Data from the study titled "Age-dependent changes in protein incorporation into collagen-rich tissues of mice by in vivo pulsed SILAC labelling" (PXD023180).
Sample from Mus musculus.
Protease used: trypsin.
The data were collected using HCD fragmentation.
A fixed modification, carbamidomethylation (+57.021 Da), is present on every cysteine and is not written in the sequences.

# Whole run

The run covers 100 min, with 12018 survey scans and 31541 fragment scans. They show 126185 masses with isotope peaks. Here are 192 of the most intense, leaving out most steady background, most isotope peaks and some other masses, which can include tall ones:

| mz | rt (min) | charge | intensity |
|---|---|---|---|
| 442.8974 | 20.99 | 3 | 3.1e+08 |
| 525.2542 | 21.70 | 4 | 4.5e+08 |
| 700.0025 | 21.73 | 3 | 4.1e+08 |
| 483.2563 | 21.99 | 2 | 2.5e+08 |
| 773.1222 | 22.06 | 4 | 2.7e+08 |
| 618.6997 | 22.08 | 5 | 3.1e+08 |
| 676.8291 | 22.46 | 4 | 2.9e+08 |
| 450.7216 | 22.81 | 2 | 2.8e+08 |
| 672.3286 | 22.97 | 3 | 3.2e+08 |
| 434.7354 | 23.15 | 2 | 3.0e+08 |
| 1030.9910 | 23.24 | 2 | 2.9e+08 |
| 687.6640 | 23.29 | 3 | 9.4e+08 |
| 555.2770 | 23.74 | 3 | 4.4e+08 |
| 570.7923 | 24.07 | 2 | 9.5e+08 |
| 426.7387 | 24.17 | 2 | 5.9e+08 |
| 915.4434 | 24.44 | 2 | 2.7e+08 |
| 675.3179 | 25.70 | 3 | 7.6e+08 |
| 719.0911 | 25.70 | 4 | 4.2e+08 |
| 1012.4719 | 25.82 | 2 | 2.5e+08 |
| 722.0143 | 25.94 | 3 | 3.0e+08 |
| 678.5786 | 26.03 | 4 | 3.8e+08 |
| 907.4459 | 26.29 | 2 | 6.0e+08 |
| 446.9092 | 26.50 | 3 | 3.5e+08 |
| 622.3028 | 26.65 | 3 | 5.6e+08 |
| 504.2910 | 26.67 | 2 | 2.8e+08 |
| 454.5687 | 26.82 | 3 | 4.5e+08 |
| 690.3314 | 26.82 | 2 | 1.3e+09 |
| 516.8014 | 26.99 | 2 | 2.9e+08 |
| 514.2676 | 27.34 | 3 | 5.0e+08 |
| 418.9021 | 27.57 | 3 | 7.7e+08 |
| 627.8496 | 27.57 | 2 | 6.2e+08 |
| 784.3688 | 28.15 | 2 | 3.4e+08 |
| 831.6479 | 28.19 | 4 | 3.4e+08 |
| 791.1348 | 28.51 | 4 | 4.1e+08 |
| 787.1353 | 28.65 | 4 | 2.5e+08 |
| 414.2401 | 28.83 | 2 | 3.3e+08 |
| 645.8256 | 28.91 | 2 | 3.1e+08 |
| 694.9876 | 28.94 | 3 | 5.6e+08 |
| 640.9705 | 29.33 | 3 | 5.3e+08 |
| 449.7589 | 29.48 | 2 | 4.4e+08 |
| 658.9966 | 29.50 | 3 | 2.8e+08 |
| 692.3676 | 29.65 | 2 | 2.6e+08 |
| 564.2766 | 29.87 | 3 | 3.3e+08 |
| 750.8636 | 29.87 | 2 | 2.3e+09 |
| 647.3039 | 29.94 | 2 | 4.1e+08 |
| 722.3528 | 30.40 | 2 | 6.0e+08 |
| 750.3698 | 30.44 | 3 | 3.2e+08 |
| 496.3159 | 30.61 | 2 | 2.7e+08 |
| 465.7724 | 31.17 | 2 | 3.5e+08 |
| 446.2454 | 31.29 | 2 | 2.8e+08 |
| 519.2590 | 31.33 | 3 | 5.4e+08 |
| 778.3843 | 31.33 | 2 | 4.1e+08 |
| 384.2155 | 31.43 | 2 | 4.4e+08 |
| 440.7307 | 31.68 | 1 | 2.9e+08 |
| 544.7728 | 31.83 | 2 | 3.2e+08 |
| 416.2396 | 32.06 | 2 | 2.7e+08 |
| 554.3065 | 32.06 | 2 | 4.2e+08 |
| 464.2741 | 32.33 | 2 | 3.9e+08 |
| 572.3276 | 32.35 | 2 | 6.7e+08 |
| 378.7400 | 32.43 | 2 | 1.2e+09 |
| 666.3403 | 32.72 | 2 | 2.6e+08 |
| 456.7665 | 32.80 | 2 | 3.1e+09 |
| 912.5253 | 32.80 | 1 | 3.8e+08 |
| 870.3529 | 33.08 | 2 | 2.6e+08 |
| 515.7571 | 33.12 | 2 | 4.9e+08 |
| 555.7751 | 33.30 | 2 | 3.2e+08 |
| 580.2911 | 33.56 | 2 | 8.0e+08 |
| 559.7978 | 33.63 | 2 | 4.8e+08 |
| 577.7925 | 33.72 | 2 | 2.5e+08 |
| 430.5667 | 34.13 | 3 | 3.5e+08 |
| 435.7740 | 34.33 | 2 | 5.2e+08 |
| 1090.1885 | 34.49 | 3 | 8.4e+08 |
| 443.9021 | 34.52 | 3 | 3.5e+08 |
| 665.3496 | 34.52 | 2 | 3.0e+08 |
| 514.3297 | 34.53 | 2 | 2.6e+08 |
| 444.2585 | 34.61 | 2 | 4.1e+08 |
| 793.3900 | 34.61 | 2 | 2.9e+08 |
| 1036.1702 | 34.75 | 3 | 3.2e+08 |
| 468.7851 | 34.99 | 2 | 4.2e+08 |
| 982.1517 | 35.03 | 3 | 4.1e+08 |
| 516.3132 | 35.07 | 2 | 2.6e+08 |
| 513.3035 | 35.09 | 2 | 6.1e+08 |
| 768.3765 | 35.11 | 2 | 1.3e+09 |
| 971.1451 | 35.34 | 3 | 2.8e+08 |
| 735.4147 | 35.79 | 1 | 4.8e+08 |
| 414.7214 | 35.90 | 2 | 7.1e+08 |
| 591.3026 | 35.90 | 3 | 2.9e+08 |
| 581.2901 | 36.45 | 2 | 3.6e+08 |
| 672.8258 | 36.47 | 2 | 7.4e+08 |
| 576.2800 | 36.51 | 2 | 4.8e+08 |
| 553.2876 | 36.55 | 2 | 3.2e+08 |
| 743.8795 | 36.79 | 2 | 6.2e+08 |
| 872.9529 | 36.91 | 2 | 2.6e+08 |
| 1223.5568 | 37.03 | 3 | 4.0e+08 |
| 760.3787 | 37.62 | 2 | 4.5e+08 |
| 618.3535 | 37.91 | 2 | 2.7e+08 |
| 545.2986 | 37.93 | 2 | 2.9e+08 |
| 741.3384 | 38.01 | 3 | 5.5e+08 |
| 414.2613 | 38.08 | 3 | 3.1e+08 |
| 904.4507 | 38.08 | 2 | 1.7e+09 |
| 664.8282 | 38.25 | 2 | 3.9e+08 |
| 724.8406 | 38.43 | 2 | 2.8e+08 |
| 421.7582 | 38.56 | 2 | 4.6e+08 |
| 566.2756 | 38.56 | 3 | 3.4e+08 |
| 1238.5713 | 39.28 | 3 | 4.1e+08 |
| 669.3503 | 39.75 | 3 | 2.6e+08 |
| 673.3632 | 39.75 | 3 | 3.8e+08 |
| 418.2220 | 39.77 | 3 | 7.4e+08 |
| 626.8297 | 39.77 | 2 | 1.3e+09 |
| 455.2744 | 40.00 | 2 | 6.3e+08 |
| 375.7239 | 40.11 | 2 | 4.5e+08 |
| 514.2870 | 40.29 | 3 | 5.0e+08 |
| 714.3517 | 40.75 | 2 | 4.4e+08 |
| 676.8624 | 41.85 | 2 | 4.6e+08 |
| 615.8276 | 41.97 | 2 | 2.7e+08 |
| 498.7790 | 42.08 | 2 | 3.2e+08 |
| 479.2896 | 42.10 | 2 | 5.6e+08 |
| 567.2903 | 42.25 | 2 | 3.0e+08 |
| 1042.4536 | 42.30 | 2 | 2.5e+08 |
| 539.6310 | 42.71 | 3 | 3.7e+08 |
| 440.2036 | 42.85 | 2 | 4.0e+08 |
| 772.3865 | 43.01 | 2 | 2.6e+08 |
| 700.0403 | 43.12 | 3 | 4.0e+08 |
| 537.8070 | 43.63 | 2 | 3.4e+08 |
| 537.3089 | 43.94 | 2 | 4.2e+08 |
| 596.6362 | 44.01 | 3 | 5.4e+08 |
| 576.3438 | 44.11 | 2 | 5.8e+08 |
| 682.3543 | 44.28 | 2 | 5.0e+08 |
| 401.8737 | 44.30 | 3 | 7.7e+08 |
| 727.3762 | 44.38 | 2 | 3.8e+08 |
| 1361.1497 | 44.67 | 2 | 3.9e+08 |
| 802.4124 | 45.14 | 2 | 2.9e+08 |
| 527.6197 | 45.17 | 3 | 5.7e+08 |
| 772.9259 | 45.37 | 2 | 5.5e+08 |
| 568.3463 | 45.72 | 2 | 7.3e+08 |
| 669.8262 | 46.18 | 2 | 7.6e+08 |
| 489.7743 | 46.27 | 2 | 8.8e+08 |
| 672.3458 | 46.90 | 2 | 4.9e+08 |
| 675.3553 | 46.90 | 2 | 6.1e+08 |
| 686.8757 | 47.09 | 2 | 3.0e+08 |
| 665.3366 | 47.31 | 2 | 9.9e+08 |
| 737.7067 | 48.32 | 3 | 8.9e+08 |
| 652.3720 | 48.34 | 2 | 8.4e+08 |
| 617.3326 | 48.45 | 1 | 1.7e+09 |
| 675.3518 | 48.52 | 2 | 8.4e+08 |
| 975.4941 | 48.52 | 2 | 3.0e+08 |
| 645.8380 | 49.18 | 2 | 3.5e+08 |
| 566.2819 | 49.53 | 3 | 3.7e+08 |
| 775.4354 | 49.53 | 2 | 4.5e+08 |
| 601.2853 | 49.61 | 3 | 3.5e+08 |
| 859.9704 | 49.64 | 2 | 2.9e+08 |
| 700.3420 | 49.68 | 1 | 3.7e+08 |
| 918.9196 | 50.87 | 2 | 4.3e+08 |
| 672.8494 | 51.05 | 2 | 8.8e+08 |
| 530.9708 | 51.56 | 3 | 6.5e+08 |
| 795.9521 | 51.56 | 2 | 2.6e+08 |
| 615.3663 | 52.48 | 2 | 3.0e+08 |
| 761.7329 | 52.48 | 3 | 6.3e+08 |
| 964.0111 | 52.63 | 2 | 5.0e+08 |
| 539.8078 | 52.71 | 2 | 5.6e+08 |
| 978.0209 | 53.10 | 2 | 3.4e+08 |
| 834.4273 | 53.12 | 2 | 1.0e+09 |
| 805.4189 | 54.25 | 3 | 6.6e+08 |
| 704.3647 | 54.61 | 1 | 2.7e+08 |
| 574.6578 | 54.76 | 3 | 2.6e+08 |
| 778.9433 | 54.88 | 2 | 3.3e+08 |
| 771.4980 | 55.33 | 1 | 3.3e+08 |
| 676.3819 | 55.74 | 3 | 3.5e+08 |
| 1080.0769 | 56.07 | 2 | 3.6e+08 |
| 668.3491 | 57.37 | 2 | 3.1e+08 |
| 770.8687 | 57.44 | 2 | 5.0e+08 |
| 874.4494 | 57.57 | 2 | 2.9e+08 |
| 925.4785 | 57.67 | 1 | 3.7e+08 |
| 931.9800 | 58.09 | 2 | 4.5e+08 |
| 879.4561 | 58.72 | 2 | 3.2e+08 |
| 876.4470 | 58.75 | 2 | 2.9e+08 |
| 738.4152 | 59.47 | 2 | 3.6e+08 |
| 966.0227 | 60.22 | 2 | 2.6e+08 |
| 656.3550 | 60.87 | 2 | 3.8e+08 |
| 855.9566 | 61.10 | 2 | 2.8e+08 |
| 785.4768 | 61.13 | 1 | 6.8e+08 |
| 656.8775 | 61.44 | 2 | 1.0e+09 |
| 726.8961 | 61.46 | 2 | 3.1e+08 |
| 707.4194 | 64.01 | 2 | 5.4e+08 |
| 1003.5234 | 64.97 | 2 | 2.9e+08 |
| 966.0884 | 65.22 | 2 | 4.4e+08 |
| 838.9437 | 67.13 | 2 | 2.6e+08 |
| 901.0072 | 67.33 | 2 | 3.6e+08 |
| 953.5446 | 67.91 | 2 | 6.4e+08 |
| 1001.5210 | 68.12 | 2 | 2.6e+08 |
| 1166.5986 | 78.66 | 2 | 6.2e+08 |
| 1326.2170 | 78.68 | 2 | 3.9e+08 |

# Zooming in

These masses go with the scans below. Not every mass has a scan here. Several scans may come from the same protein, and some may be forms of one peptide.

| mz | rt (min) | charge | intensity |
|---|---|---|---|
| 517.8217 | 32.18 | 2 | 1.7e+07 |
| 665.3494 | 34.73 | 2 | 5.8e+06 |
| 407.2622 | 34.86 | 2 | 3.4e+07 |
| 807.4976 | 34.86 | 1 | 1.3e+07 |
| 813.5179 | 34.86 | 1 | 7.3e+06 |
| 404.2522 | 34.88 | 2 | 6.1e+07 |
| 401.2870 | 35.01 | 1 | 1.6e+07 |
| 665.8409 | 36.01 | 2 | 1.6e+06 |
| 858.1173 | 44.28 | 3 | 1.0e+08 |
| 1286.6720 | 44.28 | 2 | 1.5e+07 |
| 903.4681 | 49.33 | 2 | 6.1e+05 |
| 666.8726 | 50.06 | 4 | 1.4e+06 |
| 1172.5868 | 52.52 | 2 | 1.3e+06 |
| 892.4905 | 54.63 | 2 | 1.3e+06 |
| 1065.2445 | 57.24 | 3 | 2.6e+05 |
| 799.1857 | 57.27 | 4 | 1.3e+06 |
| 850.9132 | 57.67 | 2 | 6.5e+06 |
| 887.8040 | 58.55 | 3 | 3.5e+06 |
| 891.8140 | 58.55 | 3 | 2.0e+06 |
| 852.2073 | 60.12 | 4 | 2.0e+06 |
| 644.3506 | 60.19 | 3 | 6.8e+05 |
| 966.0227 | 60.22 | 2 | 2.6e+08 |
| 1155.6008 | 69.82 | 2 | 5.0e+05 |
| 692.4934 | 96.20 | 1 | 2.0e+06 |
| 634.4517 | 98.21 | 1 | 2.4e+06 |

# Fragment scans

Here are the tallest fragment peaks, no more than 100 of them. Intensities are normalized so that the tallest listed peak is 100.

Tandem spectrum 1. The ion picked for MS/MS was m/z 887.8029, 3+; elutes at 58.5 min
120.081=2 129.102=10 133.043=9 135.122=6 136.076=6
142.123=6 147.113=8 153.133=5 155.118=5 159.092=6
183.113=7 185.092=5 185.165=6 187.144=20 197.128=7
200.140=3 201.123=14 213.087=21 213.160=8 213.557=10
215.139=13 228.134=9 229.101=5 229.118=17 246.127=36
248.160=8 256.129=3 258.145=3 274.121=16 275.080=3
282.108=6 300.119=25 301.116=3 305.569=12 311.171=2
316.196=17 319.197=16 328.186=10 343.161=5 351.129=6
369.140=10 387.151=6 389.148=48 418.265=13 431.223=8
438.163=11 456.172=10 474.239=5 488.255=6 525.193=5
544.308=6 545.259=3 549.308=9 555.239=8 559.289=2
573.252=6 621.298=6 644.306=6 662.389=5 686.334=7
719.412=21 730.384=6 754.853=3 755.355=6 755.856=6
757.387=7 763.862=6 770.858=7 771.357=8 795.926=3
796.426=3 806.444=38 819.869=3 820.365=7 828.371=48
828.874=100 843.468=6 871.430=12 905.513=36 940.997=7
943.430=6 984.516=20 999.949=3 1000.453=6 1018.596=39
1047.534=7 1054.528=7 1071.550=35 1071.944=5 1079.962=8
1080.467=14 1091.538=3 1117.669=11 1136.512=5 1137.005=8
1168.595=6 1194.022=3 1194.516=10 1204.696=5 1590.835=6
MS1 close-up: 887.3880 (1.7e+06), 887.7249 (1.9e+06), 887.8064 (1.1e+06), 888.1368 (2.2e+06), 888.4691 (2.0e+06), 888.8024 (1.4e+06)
Assigned peaks: y1 +K at 147.11; y2 +T at 248.16; y3 +A at 319.20; y4 +V at 418.27; y5 +M at 549.31; y6 +L at 662.39; y7 +G at 719.41; y8 +S at 806.44; y9 +V at 905.51; y10 +I at 1018.60; y11 +V at 1117.67; y12 +S at 1204.70; y16 at 1590.84; y16^2+ at 795.93; b3 +TGP at 256.13; b6 +MKE at 644.31; b7 +I at 757.39; b8 +N at 871.43; b9 +L at 984.52; b10 +S at 1071.55; b11 +P at 1168.60; y1-18 at 129.10; y4-17^2+ at 201.12; b10-17 at 1054.53; b15-18^2+ at 763.86; a3 at 228.13; internal SGL at 258.15; internal SPD-18 at 282.11; internal SPD at 300.12; internal SPDS at 387.15; internal PDSSSV at 573.25; y16^2+ isotope at 796.43
Top candidate: TGPMKEINLSPDSSSVIVSGLMVATK
Match probability: 0.99
From: Fibronectin (Fn1, P11276)

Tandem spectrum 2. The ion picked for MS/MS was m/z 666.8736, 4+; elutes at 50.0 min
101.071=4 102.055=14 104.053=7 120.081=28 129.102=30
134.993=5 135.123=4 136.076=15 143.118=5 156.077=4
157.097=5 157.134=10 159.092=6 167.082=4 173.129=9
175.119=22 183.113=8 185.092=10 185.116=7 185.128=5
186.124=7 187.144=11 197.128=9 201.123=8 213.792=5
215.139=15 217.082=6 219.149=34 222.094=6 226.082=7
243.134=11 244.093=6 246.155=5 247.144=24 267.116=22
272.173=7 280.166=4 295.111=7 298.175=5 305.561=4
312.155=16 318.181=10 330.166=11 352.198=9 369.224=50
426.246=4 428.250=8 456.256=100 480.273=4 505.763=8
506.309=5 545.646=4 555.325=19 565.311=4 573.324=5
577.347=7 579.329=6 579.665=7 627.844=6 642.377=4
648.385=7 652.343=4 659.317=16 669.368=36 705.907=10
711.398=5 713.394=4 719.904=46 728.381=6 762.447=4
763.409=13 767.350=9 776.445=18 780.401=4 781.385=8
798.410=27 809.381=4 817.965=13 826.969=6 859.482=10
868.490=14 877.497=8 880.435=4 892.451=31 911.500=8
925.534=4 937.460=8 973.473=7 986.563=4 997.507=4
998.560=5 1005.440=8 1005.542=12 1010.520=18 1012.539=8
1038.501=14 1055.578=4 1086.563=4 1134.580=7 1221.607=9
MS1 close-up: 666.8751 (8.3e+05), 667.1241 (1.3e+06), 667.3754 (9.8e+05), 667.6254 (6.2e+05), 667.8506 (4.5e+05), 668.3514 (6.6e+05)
Assigned peaks: y1 +R at 175.12; y2 +P at 272.17; y3 +P at 369.22; y3^2+ at 185.12; y4 +S at 456.26; y5 +V at 555.33; y6 +N at 669.37; y7 +E at 798.41; y8 +L at 911.50; y9 +T at 1012.54; b2 +AL at 185.13; b4 +KD at 428.25; b6 +TL at 642.38; b9 +TSR at 986.56; b14^2+ at 719.90; b14^3+ at 480.27; b15^2+ +I at 776.45; b16^2+ +T at 826.97; b17^2+ +T at 877.50; b19^2+ +LE at 998.56; b20^2+ +N at 1055.58; y3-17 at 352.20; y6-17 at 652.34; y7-18 at 780.40; y7-17 at 781.39; b14-17^2+ at 711.40; b16-18^2+ at 817.97; b17-18^2+ at 868.49; a2 at 157.13; internal GV-28 at 129.10; internal GV at 157.10; internal SP-18 at 167.08; internal SP at 185.09; internal TL-28 at 187.14; internal TL-18 at 197.13; internal TL at 215.14; internal DT at 217.08; internal EN-18 at 226.08; internal LE at 243.13; internal EN at 244.09; internal DTL-18 at 312.16; internal DTL at 330.17; imm. Q at 101.07; imm. E at 102.06
Top candidate: ALKDTLTSRPAQGVITTLENVSPPR
Match probability: 0.99
From: Fibronectin (Fn1, P11276)

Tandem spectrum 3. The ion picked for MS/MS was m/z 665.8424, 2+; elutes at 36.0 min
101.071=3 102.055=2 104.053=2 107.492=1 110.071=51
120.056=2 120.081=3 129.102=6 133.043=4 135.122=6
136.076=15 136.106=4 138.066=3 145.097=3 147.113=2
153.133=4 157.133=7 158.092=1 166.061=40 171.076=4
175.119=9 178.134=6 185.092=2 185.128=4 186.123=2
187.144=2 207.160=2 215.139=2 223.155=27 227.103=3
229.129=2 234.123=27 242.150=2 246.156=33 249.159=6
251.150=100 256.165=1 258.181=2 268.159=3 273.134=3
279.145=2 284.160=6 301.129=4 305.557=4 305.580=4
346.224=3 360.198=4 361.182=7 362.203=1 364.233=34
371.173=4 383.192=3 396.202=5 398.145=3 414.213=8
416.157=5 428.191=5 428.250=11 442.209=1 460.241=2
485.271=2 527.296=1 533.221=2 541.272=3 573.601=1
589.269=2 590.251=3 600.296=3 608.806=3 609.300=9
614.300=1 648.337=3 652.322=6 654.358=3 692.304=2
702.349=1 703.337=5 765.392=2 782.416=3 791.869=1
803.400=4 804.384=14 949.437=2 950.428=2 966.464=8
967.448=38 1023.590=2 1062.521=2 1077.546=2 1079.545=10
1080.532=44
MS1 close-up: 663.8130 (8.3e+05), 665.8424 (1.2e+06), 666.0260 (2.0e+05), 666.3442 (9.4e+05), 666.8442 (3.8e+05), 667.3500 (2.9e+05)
Assigned peaks: y1 +R at 175.12; y2 +A at 246.16; y3 +N[Deamidated] at 361.18; y5 +ND at 590.25; y6 +L at 703.34; y7 +T at 804.38; y8 +Y at 967.45; y9 +L at 1080.53; y10^2+ +H at 609.30; b2 +IH at 251.15; b3 +L at 364.23; b4 +Y at 527.30; y1-17 at 158.09; y2-17 at 229.13; y8-18 at 949.44; y8-17 at 950.43; y9-18 at 1062.52; y10-18^2+ at 600.30; b3-18 at 346.22; a2 at 223.16; internal TL-28 at 187.14; internal TL at 215.14; internal HLY at 414.21; imm. H at 110.07; imm. Y at 136.08
Top candidate: IHLYTLNDN[Deamidated]AR
Match probability: 0.85
Competing matches: IHLYTLN[Deamidated]DNAR (confidence 0.15)
From: Fibronectin (Fn1, P11276)

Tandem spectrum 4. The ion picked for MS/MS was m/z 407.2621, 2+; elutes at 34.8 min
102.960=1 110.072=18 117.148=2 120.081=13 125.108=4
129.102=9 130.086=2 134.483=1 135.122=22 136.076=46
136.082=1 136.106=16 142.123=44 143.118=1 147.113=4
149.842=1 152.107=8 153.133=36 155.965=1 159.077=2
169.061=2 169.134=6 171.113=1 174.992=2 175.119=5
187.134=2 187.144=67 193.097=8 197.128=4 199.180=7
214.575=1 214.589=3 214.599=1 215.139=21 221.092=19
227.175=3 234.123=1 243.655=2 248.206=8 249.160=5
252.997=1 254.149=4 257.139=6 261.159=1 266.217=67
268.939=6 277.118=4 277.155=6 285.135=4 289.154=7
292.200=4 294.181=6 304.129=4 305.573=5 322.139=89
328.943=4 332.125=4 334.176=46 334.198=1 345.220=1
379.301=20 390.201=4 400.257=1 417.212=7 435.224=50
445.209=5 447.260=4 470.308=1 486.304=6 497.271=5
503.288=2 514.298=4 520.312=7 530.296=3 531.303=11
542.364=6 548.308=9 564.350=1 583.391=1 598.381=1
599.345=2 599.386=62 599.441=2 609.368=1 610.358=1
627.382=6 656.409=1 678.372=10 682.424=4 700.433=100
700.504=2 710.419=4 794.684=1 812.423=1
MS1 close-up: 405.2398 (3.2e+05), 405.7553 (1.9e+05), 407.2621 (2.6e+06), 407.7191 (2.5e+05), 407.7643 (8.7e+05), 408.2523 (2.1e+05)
Assigned peaks: y1 +K[Label:13C(6)] at 153.13; y2 +I at 266.22; y3 +I at 379.30; y4 +Y at 542.36; y5 +G at 599.39; y6 +T at 700.43; b2 +IT at 215.14; b4 +GY at 435.22; b5 +I at 548.31; y1-18 at 135.12; y1-17 at 136.11; y2-18 at 248.21; y6-18 at 682.42; b2-18 at 197.13; b3-18 at 254.15; b4-18 at 417.21; b5-18 at 530.30; a2 at 187.14; a5 at 520.31; internal TG at 159.08; internal GY-28 at 193.10; internal II-28 at 199.18; internal GY at 221.09; internal II at 227.18; internal YI-28 at 249.16; internal YI at 277.16; internal TGY-18 at 304.13; internal TGY at 322.14; internal GYI at 334.18; internal GYII at 447.26; imm. Y at 136.08
Top candidate: ITGYIIK[Label:13C(6)]
Match probability: 0.99
From: Fibronectin (Fn1, P11276)

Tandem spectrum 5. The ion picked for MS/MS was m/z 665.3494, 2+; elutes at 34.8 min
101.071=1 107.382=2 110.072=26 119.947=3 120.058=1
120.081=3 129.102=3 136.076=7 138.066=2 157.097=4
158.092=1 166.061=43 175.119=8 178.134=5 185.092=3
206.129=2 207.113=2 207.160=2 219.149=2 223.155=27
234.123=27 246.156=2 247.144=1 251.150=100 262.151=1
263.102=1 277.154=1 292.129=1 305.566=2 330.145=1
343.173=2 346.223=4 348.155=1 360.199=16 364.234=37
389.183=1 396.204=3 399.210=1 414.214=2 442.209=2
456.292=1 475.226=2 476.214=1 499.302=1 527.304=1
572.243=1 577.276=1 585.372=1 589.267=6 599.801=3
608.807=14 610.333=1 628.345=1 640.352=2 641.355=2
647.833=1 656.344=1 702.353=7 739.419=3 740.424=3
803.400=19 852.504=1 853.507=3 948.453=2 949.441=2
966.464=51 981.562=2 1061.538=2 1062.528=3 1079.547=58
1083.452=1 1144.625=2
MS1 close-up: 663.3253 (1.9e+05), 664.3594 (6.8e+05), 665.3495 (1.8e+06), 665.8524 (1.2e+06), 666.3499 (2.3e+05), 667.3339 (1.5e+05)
Relative to scan 3, this peptide measures about 0.99 Da lighter. Shared peaks include scan 3's b2, b3, y1 and y2. Moved by the same mass: scan 3's y3 to 360.20, y5 to 589.27, y6 to 702.35, y7 to 803.40, y8 to 966.46.
Assigned peaks: y1 +R at 175.12; y2 +A at 246.16; y3 +N at 360.20; y4 +D at 475.23; y5 +N at 589.27; y6 +L at 702.35; y7 +T at 803.40; y8 +Y at 966.46; y9 +L at 1079.55; y10^2+ +H at 608.81; b2 +IH at 251.15; b3 +L at 364.23; b5 +YT at 628.35; y1-17 at 158.09; y3-17 at 343.17; y5-17 at 572.24; y8-18 at 948.45; y8-17 at 949.44; y9-18 at 1061.54; y9-17 at 1062.53; y10-18^2+ at 599.80; b3-18 at 346.22; b5-18 at 610.33; a2 at 223.16; parent-18^2+ at 656.34; internal LY at 277.15; internal HLY at 414.21; imm. H at 110.07; imm. Y at 136.08
Top candidate: IHLYTLNDNAR
Match probability: 0.99
From: Fibronectin (Fn1, P11276)
Probably mixed in: SPYQLVLQHSR (2+, m/z 664.36): b2 at 185.09; y2 at 262.15; b3 at 348.16; y3 at 399.21; b4 at 476.21; y5 at 640.35; y6 at 739.42; y7 at 852.50

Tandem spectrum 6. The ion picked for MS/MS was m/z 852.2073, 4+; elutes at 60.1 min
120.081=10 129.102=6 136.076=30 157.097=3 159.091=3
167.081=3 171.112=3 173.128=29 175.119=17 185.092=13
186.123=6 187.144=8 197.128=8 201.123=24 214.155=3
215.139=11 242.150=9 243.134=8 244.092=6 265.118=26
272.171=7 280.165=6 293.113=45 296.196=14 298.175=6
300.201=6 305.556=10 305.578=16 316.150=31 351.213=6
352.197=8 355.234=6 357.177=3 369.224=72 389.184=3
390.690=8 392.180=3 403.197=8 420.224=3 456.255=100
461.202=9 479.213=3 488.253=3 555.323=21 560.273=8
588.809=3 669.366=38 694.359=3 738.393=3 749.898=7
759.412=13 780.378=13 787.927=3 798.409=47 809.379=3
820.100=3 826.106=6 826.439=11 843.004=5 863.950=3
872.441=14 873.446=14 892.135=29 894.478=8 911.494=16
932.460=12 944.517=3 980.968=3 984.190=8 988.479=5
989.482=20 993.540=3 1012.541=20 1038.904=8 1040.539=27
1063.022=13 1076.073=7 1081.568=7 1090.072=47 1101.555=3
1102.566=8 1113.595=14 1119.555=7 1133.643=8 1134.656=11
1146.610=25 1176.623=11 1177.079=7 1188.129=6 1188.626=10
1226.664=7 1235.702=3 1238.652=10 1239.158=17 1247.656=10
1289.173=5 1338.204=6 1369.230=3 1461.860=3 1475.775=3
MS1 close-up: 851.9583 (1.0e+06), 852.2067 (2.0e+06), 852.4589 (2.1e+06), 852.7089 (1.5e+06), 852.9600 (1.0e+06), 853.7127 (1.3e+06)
Assigned peaks: y1 +R at 175.12; y2 +P at 272.17; y3 +P at 369.22; y4 +S at 456.26; y5 +V at 555.32; y6 +N at 669.37; y7 +E at 798.41; y8 +L at 911.49; y9 +T at 1012.54; y10 +T at 1113.60; y11 +I at 1226.66; y22^2+ at 1176.62; b2 +YE at 293.11; b3 +V at 392.18; b4 +S at 479.21; b15^2+ at 863.95; b19^2+ at 1040.54; b20^2+ +V at 1090.07; b21^2+ +I at 1146.61; b23^2+ +TT at 1247.66; y3-18 at 351.21; y3-17 at 352.20; b4-18 at 461.20; b5-18 at 560.27; b22-18^2+ at 1188.13; b22-17^2+ at 1188.63; b23-18^2+ at 1238.65; b23-17^2+ at 1239.16; a2 at 265.12; internal GV-28 at 129.10; internal GV at 157.10; internal SP-18 at 167.08; internal SP at 185.09; internal TL-28 at 187.14; internal TL-18 at 197.13; internal TL at 215.14; internal LE at 243.13; internal EN at 244.09; internal EVS at 316.15; internal LEN at 357.18; imm. Y at 136.08
Top candidate: YEVSVYALKDTLTSRPAQGVITTLENVSPPR with an M+1 precursor
Match probability: 0.90
From: Fibronectin (Fn1, P11276)

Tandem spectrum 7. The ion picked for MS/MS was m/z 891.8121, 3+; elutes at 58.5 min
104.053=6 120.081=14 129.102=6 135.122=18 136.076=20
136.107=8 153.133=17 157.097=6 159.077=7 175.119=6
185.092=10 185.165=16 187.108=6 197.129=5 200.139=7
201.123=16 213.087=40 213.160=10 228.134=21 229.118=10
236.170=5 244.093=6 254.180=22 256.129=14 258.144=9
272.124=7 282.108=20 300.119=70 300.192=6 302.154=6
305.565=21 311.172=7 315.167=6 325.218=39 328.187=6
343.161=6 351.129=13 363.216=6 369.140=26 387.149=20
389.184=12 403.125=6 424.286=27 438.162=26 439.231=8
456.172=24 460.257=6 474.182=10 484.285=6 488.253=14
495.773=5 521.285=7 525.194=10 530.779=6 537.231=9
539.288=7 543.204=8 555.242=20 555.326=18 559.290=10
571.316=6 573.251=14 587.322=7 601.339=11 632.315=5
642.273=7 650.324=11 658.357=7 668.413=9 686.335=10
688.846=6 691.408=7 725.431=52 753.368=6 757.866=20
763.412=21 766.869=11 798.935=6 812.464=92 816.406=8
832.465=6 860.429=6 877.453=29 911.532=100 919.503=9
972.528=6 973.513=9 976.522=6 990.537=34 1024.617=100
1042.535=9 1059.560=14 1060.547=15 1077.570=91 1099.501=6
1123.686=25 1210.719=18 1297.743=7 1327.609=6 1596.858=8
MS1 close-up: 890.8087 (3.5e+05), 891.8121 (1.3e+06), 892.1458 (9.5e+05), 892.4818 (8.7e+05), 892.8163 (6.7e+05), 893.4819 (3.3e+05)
Assigned peaks: y1 +K[Label:13C(6)] at 153.13; y2 +T at 254.18; y3 +A at 325.22; y4 +V at 424.29; y5 +M at 555.33; y6 +L at 668.41; y7 +G at 725.43; y7^2+ at 363.22; y8 +S at 812.46; y9 +V at 911.53; y10 +I at 1024.62; y11 +V at 1123.69; y12 +S at 1210.72; y13 +S at 1297.74; y16 +PDS at 1596.86; y16^2+ at 798.94; b2 +TG at 159.08; b3 +P at 256.13; b5 +MK[Label:13C(6)] at 521.29; b6 +E at 650.32; b7 +I at 763.41; b8 +N at 877.45; b8^2+ at 439.23; b9 +L at 990.54; b9^2+ at 495.77; b10 +S at 1077.57; b10^2+ at 539.29; b13^2+ +PDS at 688.85; y1-18 at 135.12; y1-17 at 136.11; y2-18 at 236.17; b6-18 at 632.32; b8-17 at 860.43; b9-18 at 972.53; b9-17 at 973.51; b10-18 at 1059.56; b10-17 at 1060.55; b10-17^2+ at 530.78; b15-18^2+ at 766.87; b16-18^2+ at 816.41; a3 at 228.13; internal SP-28 at 157.10; internal SP at 185.09; internal VI-28 at 185.17; internal SV at 187.11; internal LS at 201.12; internal PD at 213.09; internal VI at 213.16; internal SGL at 258.14; internal SPD-18 at 282.11; internal SPD at 300.12; internal SVI at 300.19; internal GLM at 302.15; internal NLS at 315.17; internal SPDS at 387.15; internal SGLM at 389.18; internal PDSSS at 474.18; internal PDSSSV at 573.25; imm. M at 104.05
Top candidate: TGPMK[Label:13C(6)]EINLSPDSSSVIVSGLMVATK[Label:13C(6)]
Match probability: 0.99
From: Fibronectin (Fn1, P11276)

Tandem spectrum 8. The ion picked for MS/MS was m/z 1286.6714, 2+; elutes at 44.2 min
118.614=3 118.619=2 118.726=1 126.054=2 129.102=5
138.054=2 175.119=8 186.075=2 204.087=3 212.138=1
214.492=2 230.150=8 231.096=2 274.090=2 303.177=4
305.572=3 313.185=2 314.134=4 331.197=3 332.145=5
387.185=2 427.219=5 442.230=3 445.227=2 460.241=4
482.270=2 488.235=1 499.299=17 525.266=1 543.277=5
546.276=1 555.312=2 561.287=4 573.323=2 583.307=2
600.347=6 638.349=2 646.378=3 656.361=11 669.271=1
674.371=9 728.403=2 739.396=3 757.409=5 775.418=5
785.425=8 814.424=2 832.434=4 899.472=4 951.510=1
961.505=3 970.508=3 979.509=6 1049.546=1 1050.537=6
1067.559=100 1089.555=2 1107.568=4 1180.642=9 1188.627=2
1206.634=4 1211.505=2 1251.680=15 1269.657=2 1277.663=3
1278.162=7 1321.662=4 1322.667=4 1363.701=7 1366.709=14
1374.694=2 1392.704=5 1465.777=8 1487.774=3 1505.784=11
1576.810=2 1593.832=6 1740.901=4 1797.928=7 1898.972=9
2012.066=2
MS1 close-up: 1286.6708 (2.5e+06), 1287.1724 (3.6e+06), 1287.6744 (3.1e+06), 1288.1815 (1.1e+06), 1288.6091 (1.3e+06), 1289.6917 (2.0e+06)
Assigned peaks: y1 +R at 175.12; y2 +Q at 303.18; y4 +PV at 499.30; y5 +T at 600.35; y6 +Q at 728.40; y7 +G at 785.43; y8 +N at 899.47; y9 +A at 970.51; y10 +P at 1067.56; y11 +I at 1180.64; y12 +A at 1251.68; y13 +D at 1366.71; y14 +V at 1465.78; y15 +Q at 1593.83; y16 +F at 1740.90; y17 +G at 1797.93; y18 +T at 1898.97; y19 +I at 2012.07; b2 +TK at 230.15; b3 +T at 331.20; b4 +E at 460.24; b5 +T at 561.29; b6 +I at 674.37; b7 +T at 775.42; b8 +G at 832.43; b9 +F at 979.51; b10 +Q at 1107.57; b11 +V at 1206.63; b12 +D at 1321.66; b13 +A at 1392.70; b14 +I at 1505.78; y4-17 at 482.27; y10-18 at 1049.55; y10-17 at 1050.54; y15-17 at 1576.81; b2-18 at 212.14; b3-18 at 313.19; b4-18 at 442.23; b5-18 at 543.28; b6-18 at 656.36; b7-18 at 757.41; b8-18 at 814.42; b9-18 at 961.51; b10-18 at 1089.56; b11-18 at 1188.63; b13-18 at 1374.69; b14-18 at 1487.77; a6 at 646.38; a9 at 951.51; parent-18^2+ at 1277.66; parent-17^2+ at 1278.16; internal TE at 231.10; internal TET-18 at 314.13; internal TET at 332.15; internal TETI at 445.23; b12 isotope at 1322.67
Top candidate: TKTETITGFQVDAIPANGQTPVQR
Match probability: 0.99
From: Fibronectin (Fn1, P11276)

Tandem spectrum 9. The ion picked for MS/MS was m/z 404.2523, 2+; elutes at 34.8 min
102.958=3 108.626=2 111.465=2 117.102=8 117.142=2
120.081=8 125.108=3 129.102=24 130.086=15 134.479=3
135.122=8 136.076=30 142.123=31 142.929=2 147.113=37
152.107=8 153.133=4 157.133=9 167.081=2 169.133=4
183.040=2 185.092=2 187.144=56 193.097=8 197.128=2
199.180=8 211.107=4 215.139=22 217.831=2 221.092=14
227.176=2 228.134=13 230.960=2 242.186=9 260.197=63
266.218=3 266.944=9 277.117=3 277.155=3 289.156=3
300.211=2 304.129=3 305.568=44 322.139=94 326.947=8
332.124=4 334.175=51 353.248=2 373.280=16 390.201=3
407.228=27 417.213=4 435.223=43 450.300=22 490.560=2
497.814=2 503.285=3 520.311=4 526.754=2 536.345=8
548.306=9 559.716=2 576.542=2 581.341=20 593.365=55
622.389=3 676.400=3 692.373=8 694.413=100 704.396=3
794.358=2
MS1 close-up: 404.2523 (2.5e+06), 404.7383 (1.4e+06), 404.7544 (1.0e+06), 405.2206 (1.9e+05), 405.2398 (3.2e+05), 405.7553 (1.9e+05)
Compared with scan 4, this peptide measures about 6.02 Da lighter. Shared peaks include scan 4's b2, b4 and b5. Shifted by that mass: scan 4's y1 to 147.11, y2 to 260.20, y3 to 373.28, y4 to 536.35, y5 to 593.37.
Assigned peaks: y1 +K at 147.11; y2 +I at 260.20; y3 +I at 373.28; y4 +Y at 536.35; y5 +G at 593.37; y6 +T at 694.41; b2 +IT at 215.14; b4 +GY at 435.22; b5 +I at 548.31; y1-18 at 129.10; y1-17 at 130.09; y2-18 at 242.19; y6-18 at 676.40; b2-18 at 197.13; b4-18 at 417.21; a2 at 187.14; a4 at 407.23; a5 at 520.31; internal GY-28 at 193.10; internal II-28 at 199.18; internal GY at 221.09; internal II at 227.18; internal YI at 277.16; internal TGY-18 at 304.13; internal TGY at 322.14; internal GYI at 334.18; imm. Y at 136.08
Top candidate: ITGYIIK
Match probability: 0.99
From: Fibronectin (Fn1, P11276)

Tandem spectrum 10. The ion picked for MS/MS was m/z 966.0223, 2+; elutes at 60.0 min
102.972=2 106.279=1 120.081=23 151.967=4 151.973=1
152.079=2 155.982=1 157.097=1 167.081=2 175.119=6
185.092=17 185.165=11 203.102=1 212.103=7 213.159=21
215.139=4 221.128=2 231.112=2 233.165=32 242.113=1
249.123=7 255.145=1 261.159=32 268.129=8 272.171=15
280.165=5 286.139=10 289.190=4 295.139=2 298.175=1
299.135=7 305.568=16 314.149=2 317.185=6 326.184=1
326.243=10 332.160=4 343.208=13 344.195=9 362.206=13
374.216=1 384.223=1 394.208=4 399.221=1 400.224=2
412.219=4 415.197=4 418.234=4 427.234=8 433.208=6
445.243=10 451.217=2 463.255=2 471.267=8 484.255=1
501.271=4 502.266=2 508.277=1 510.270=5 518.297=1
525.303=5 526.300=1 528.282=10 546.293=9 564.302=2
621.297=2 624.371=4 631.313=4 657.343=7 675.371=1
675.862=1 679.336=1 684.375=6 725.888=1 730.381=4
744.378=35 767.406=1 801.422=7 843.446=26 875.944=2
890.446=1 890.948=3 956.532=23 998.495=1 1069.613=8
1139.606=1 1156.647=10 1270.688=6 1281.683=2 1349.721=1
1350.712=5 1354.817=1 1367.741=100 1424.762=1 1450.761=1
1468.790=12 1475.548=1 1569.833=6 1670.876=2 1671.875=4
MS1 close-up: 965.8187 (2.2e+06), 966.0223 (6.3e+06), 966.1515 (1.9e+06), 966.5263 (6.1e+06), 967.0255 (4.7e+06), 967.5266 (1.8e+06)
Assigned peaks: y1 +R at 175.12; y2 +P at 272.17; y3 +A at 343.21; y4 +Q at 471.27; y5 +W at 657.34; y6 +S at 744.38; y7 +V at 843.45; y8 +L at 956.53; y9 +L at 1069.61; y10 +S at 1156.65; y11 +N at 1270.69; y12 +P at 1367.74; y12^2+ at 684.38; y13 +T at 1468.79; y14 +T at 1569.83; y15 +T at 1670.88; b2 +FL at 261.16; b3 +T at 362.21; b4 +T at 463.26; b5 +T at 564.30; y2-17 at 255.15; y3-17 at 326.18; y9-18^2+ at 526.30; y12-18 at 1349.72; y12-17 at 1350.71; y12-18^2+ at 675.37; y12-17^2+ at 675.86; y13-18^2+ at 725.89; b3-18 at 344.20; b4-18 at 445.24; b5-18 at 546.29; a2 at 233.17; internal TT-18 at 185.09; internal LV-28 at 185.17; internal TT at 203.10; internal PN at 212.10; internal LV at 213.16; internal LT at 215.14; internal PNS at 299.14; internal LLV at 326.24; internal PNSL at 412.22; internal PNSLL at 525.30; internal PNSLLV at 624.37; imm. F at 120.08; y15 isotope at 1671.88
Top candidate: FLTTTPNSLLVSWQAPR
Match probability: 0.99
From: Fibronectin (Fn1, P11276)

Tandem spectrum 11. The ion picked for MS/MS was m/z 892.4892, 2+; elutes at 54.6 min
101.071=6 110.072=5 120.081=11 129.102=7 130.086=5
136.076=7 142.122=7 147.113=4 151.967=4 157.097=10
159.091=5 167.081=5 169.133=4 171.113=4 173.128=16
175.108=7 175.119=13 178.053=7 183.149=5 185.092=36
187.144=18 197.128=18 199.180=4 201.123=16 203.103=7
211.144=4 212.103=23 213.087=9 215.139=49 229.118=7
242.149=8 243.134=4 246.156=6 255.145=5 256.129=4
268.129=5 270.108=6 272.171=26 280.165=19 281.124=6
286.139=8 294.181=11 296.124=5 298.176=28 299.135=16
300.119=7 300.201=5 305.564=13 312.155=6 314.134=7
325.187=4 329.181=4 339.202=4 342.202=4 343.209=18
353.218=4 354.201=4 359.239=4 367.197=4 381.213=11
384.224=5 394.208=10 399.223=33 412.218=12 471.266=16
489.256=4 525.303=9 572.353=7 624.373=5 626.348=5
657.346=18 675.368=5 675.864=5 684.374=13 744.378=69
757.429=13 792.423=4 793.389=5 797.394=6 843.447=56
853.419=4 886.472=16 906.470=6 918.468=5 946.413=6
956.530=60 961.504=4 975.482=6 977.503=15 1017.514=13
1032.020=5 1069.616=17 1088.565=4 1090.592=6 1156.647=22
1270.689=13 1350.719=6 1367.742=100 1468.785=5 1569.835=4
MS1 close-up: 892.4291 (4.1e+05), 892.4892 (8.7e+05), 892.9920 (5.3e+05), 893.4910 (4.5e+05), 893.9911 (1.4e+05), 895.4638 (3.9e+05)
Relative to scan 10, the neutral mass is about 147.07 Da lighter. Recurring here: scan 10's y8, y9, y10, y11, y12, y12^2+, y13 and y14. Shifted by that mass: that scan's b3 to 215.14 (b2 here).
Assigned peaks: y1 +R at 175.12; y2 +P at 272.17; y3 +A at 343.21; y4 +Q at 471.27; y5 +W at 657.35; y6 +S at 744.38; y7 +V at 843.45; y8 +L at 956.53; y9 +L at 1069.62; y10 +S at 1156.65; y11 +N at 1270.69; y12 +P at 1367.74; y12^2+ at 684.37; y13 +T at 1468.79; y14 +T at 1569.84; b2 +LT at 215.14; y2-17 at 255.15; y12-17 at 1350.72; y12-18^2+ at 675.37; y12-17^2+ at 675.86; b2-18 at 197.13; b3-18 at 298.18; b4-18 at 399.22; a2 at 187.14; internal SL-28 at 173.13; internal TT-28 at 175.11; internal TT-18 at 185.09; internal SL at 201.12; internal TT at 203.10; internal PN at 212.10; internal PNS-18 at 281.12; internal PNS at 299.14; internal PNSL at 412.22; internal PNSLL at 525.30; internal PNSLLV at 624.37; imm. Q at 101.07; imm. W at 159.09
Top candidate: LTTTPNSLLVSWQAPR
Match probability: 0.99
From: Fibronectin (Fn1, P11276)

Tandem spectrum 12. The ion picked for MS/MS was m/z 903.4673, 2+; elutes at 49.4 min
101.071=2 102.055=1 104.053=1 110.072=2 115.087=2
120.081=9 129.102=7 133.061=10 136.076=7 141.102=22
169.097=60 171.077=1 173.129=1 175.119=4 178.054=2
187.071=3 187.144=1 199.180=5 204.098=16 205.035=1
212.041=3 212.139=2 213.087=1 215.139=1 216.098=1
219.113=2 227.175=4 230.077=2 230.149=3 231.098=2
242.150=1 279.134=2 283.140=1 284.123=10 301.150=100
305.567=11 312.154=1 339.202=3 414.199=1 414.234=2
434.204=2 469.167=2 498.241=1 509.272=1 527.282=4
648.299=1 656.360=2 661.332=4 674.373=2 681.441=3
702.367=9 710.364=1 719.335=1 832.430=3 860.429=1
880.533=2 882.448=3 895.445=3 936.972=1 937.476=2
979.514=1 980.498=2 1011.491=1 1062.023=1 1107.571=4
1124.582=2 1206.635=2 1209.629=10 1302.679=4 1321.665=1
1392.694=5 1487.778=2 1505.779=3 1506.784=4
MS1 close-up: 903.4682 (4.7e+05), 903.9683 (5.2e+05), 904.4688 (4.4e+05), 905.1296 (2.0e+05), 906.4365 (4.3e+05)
Relative to scan 8, this peptide measures about 766.41 Da lighter. Recurring here: that scan's b6, b8, b9, b10, b11, b12, b13 and b14. Moved by the same mass: that scan's y8 to 133.06 (y1 here), y9 to 204.10 (y2 here), y10 to 301.15 (y3 here), y11 to 414.23 (y4 here).
Assigned peaks: y1 +N at 133.06; y2 +A at 204.10; y3 +P at 301.15; y4 +I at 414.23; b2 +TK at 230.15; b6 at 674.37; b8 +TG at 832.43; b9 +F at 979.51; b10 +Q at 1107.57; b11 +V at 1206.64; b12 +D at 1321.67; b12^2+ at 661.33; b13 +A at 1392.69; b14 +I at 1505.78; y2-17 at 187.07; y3-18 at 283.14; y3-17 at 284.12; b2-18 at 212.14; b6-18 at 656.36; b14-18 at 1487.78; internal PA-28 at 141.10; internal PA at 169.10; internal TI-28 at 187.14; internal TE-18 at 213.09; internal TI at 215.14; internal TE at 231.10; internal QVDA at 414.20; internal TGFQ at 434.20; imm. Q at 101.07; imm. E at 102.06; imm. F at 120.08; b14 isotope at 1506.78
Top candidate: TKTETITGFQVDAIPAN
Match probability: 0.99
From: Fibronectin (Fn1, P11276)

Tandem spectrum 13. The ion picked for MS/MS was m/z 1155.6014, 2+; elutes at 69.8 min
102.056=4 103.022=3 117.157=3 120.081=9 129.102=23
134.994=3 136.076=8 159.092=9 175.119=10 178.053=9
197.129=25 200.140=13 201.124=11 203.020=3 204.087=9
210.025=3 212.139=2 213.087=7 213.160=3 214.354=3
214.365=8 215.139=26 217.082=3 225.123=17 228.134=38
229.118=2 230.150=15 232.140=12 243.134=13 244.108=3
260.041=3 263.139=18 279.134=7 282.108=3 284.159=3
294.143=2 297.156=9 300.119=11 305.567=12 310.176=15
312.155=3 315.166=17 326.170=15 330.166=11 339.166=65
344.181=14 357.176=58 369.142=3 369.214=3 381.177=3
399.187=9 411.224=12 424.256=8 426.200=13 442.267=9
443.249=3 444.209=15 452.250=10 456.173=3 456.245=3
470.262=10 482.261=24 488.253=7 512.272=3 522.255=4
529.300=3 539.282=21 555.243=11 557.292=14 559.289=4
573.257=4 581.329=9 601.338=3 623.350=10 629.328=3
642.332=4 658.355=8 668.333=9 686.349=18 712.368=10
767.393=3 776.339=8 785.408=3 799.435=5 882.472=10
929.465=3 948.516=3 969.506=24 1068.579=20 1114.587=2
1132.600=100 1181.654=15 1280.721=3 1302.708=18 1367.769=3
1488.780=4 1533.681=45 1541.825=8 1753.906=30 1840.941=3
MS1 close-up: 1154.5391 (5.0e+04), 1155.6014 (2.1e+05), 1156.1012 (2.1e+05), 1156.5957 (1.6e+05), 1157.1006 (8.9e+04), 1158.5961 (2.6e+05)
Assigned peaks: y2 +KY at 310.18; y3 +T at 411.22; y4 +A at 482.26; y5 +V at 581.33; y6 +M at 712.37; y8 +GL at 882.47; y9 +S at 969.51; y10 +V at 1068.58; y11 +I at 1181.65; y12 +V at 1280.72; y13 +S at 1367.77; y15 +SS at 1541.83; y17 +PD at 1753.91; y18 +S at 1840.94; b2 +EI at 243.13; b3 +N at 357.18; b4 +L at 470.26; b5 +S at 557.29; b2-18 at 225.12; b3-18 at 339.17; b4-18 at 452.25; b5-18 at 539.28; a1 at 102.06; a2 at 215.14; a4 at 442.27; a5 at 529.30; internal SPD-18 at 282.11; internal NLS-18 at 297.16; internal SPD at 300.12; internal NLS at 315.17; internal PDSSSV at 573.26; imm. Y at 136.08
Top candidate: EINLSPDSSSVIVSGLMVATKY
Match probability: 0.99
From: Fibronectin (Fn1, P11276)

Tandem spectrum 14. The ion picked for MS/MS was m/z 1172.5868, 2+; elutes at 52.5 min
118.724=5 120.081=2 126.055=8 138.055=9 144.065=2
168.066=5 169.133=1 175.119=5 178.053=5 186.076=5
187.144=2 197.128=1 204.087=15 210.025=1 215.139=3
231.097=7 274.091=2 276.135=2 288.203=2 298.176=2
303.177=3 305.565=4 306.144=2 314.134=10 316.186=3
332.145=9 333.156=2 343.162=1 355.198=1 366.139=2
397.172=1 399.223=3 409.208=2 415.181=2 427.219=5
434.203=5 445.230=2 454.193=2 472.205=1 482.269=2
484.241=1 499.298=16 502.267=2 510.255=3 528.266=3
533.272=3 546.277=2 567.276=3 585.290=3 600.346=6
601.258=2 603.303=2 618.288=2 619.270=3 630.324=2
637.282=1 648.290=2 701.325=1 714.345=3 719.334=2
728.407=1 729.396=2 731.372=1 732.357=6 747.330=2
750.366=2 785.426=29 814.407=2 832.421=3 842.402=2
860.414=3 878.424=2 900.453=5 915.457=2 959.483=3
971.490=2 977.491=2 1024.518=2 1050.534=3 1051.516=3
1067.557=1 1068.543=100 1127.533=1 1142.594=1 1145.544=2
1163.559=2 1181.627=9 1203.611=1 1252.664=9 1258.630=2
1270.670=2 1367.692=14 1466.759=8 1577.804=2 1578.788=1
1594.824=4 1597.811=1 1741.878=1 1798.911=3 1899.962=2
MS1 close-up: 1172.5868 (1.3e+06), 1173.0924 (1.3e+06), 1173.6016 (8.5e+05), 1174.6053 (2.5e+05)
Against scan 8, this peptide measures about 228.17 Da lighter. Shared peaks include that scan's y1, y2, y4, y5, y6 and y7.
Assigned peaks: y1 +R at 175.12; y2 +Q at 303.18; y4 +PV at 499.30; y5 +T at 600.35; y6 +Q at 728.41; y7 +G at 785.43; y8 +N[Deamidated] at 900.45; y9 +A at 971.49; y10 +P at 1068.54; y11 +I at 1181.63; y12 +A at 1252.66; y13 +D at 1367.69; y14 +V at 1466.76; y15 +Q at 1594.82; y16 +F at 1741.88; y17 +G at 1798.91; y18 +T at 1899.96; b2 +TE at 231.10; b3 +T at 332.15; b4 +I at 445.23; b5 +T at 546.28; b6 +G at 603.30; b7 +F at 750.37; b8 +Q at 878.42; b9 +V at 977.49; b11 +DA at 1163.56; y4-17 at 482.27; y10-18 at 1050.53; y10-17 at 1051.52; y15-17 at 1577.80; b3-18 at 314.13; b4-18 at 427.22; b5-18 at 528.27; b6-18 at 585.29; b7-18 at 732.36; b8-18 at 860.41; b9-18 at 959.48; b11-18 at 1145.54; b12-18 at 1258.63; internal PV-28 at 169.13; internal TI-28 at 187.14; internal PV at 197.13; internal TI at 215.14; internal FQ at 276.14; internal TPV at 298.18; internal TGF at 306.14; internal TIT at 316.19; internal GFQ at 333.16; internal QVD at 343.16; internal VDAI at 399.22; internal TGFQ at 434.20; imm. F at 120.08; y15-17 isotope at 1578.79
Top candidate: TETITGFQVDAIPAN[Deamidated]GQTPVQR
Match probability: 0.90
From: Fibronectin (Fn1, P11276)

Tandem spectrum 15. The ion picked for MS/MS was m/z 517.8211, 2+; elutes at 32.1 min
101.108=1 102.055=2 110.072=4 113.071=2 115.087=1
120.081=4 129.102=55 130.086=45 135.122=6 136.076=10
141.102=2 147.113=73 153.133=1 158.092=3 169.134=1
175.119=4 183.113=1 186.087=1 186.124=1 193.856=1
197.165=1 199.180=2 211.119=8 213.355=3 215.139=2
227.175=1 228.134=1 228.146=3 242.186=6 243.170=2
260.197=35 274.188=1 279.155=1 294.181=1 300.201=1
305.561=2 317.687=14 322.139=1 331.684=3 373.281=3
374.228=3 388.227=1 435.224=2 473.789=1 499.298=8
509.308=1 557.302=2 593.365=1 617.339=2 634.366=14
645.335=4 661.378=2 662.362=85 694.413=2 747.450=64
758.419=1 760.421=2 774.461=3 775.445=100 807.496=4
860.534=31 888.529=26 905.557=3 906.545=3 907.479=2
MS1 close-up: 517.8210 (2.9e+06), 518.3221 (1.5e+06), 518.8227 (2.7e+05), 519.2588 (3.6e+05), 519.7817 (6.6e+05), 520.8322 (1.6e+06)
Against scan 9, this peptide measures about 227.14 Da heavier. The peaks in common include that scan's y1, y2, y3, y5 and y6. Shifted by that mass: scan 9's b4 to 662.36 (b6 here), b5 to 775.45 (b7 here).
Assigned peaks: y1 +K at 147.11; y2 +I at 260.20; y3 +I at 373.28; y5 +GY at 593.37; y6 +T at 694.41; y7 +I at 807.50; b2 +AR at 228.15; b5 +ITG at 499.30; b6 +Y at 662.36; b6^2+ at 331.68; b7 +I at 775.45; b7^2+ at 388.23; b8 +I at 888.53; y1-18 at 129.10; y1-17 at 130.09; y2-18 at 242.19; y2-17 at 243.17; y8-17^2+ at 473.79; b2-17 at 211.12; b6-17 at 645.34; b7-17 at 758.42; a6 at 634.37; a7 at 747.45; a8 at 860.53; parent-17^2+ at 509.31; internal II-28 at 199.18; internal IT at 215.14; internal II at 227.18; internal TGY at 322.14; internal ITGY at 435.22; imm. K at 101.11; imm. Y at 136.08
Top candidate: ARITGYIIK
Match probability: 0.99
From: Fibronectin (Fn1, P11276)

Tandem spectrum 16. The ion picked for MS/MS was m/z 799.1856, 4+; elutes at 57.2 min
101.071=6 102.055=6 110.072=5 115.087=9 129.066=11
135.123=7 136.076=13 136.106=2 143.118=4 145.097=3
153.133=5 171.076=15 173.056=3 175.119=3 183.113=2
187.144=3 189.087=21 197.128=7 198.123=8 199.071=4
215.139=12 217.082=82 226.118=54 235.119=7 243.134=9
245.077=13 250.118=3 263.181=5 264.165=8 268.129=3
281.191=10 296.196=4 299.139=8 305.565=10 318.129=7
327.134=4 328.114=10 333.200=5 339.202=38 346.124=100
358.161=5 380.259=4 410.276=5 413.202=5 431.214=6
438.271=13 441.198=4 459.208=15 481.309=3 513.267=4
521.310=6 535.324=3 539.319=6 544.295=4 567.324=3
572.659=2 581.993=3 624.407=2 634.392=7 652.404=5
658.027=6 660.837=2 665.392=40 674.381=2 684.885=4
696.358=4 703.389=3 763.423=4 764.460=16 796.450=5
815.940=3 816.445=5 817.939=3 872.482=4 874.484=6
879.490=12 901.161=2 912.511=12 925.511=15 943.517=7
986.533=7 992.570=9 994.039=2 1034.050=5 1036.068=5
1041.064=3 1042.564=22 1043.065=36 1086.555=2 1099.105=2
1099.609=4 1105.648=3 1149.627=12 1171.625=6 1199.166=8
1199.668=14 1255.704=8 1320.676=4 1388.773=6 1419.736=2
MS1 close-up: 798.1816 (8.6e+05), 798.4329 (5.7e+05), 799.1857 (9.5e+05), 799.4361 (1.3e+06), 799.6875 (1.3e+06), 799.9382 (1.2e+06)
Assigned peaks: y1 +K[Label:13C(6)] at 153.13; y2 +Q at 281.19; y3 +V at 380.26; y4 +T at 481.31; y6 +PS at 665.39; y6^2+ at 333.20; y7 +V at 764.46; y8 +D at 879.49; y9 +L at 992.57; y10 +I at 1105.65; y13 +GPE at 1388.77; y14^2+ +H at 763.42; y17^2+ +PNL at 925.51; y18^2+ +H at 994.04; y19^2+ +P at 1042.56; y20^2+ +L at 1099.11; y21^2+ +T at 1149.63; y22^2+ +V at 1199.17; y23^2+ +L at 1255.70; y25^3+ +PQ at 912.51; b2 +TD at 217.08; b3 +E at 346.12; b4 +L at 459.21; y1-18 at 135.12; y1-17 at 136.11; y2-18 at 263.18; y2-17 at 264.17; y19-17^2+ at 1034.05; b2-18 at 199.07; b3-18 at 328.11; b4-18 at 441.20; a2 at 189.09; a3 at 318.13; a4 at 431.21; internal TL-28 at 187.14; internal VP at 197.13; internal PQ-28 at 198.12; internal TL at 215.14; internal PQ at 226.12; internal PH at 235.12; internal EL at 243.13; internal DE at 245.08; internal LPQ at 339.20; internal DEL at 358.16; internal PQLV at 438.27; internal PSTVQ at 513.27; internal PQLVT at 539.32; internal PQLVTL at 652.40; internal PHPNLH at 696.36; imm. Q at 101.07; imm. E at 102.06; imm. H at 110.07; y19^2+ isotope at 1043.07; y20^2+ isotope at 1099.61; y22^2+ isotope at 1199.67
Top candidate: TDELPQLVTLPHPNLHGPEILDVPSTVQK[Label:13C(6)]
Match probability: 0.99
From: Fibronectin (Fn1, P11276)

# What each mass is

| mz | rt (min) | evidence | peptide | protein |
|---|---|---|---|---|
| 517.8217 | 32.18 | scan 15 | ARITGYIIK | Fn1 |
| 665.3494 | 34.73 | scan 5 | IHLYTLNDNAR | Fn1 |
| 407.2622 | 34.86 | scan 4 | ITGYIIK[Label:13C(6)] | Fn1 |
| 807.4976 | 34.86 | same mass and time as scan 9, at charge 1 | ITGYIIK | Fn1 |
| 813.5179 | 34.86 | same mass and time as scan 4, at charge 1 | ITGYIIK[Label:13C(6)] | Fn1 |
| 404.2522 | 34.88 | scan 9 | ITGYIIK | Fn1 |
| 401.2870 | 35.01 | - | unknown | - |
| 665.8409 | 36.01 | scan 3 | IHLYTLNDN[Deamidated]AR (site uncertain) | Fn1 |
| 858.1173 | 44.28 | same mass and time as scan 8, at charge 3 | TKTETITGFQVDAIPANGQTPVQR | Fn1 |
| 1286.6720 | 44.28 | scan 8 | TKTETITGFQVDAIPANGQTPVQR | Fn1 |
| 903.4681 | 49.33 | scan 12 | TKTETITGFQVDAIPAN | Fn1 |
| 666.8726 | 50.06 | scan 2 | ALKDTLTSRPAQGVITTLENVSPPR | Fn1 |
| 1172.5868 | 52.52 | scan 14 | TETITGFQVDAIPAN[Deamidated]GQTPVQR | Fn1 |
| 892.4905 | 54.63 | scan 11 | LTTTPNSLLVSWQAPR | Fn1 |
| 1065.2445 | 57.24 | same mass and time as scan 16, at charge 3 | TDELPQLVTLPHPNLHGPEILDVPSTVQK[Label:13C(6)] | Fn1 |
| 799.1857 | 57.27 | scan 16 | TDELPQLVTLPHPNLHGPEILDVPSTVQK[Label:13C(6)] | Fn1 |
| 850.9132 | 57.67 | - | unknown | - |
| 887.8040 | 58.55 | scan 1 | TGPMKEINLSPDSSSVIVSGLMVATK | Fn1 |
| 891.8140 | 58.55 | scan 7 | TGPMK[Label:13C(6)]EINLSPDSSSVIVSGLMVATK[Label:13C(6)] | Fn1 |
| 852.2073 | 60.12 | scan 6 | YEVSVYALKDTLTSRPAQGVITTLENVSPPR with an M+1 precursor | Fn1 |
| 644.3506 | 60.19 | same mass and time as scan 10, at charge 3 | FLTTTPNSLLVSWQAPR | Fn1 |
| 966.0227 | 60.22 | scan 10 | FLTTTPNSLLVSWQAPR | Fn1 |
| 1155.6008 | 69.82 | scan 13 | EINLSPDSSSVIVSGLMVATKY | Fn1 |
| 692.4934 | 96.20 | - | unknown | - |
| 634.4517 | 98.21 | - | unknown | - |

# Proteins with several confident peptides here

- Scans 1, 2, 3, 4, 5, 6, 7, 8, 9, 10, 11, 12, 13, 14, 15 and 16: 13 peptides of Fibronectin (Fn1, P11276). These scans cover residues 1852-1908, 1926-1949, 1971-1981, 2001-2026 and 2081-2109 of its 2477 residues.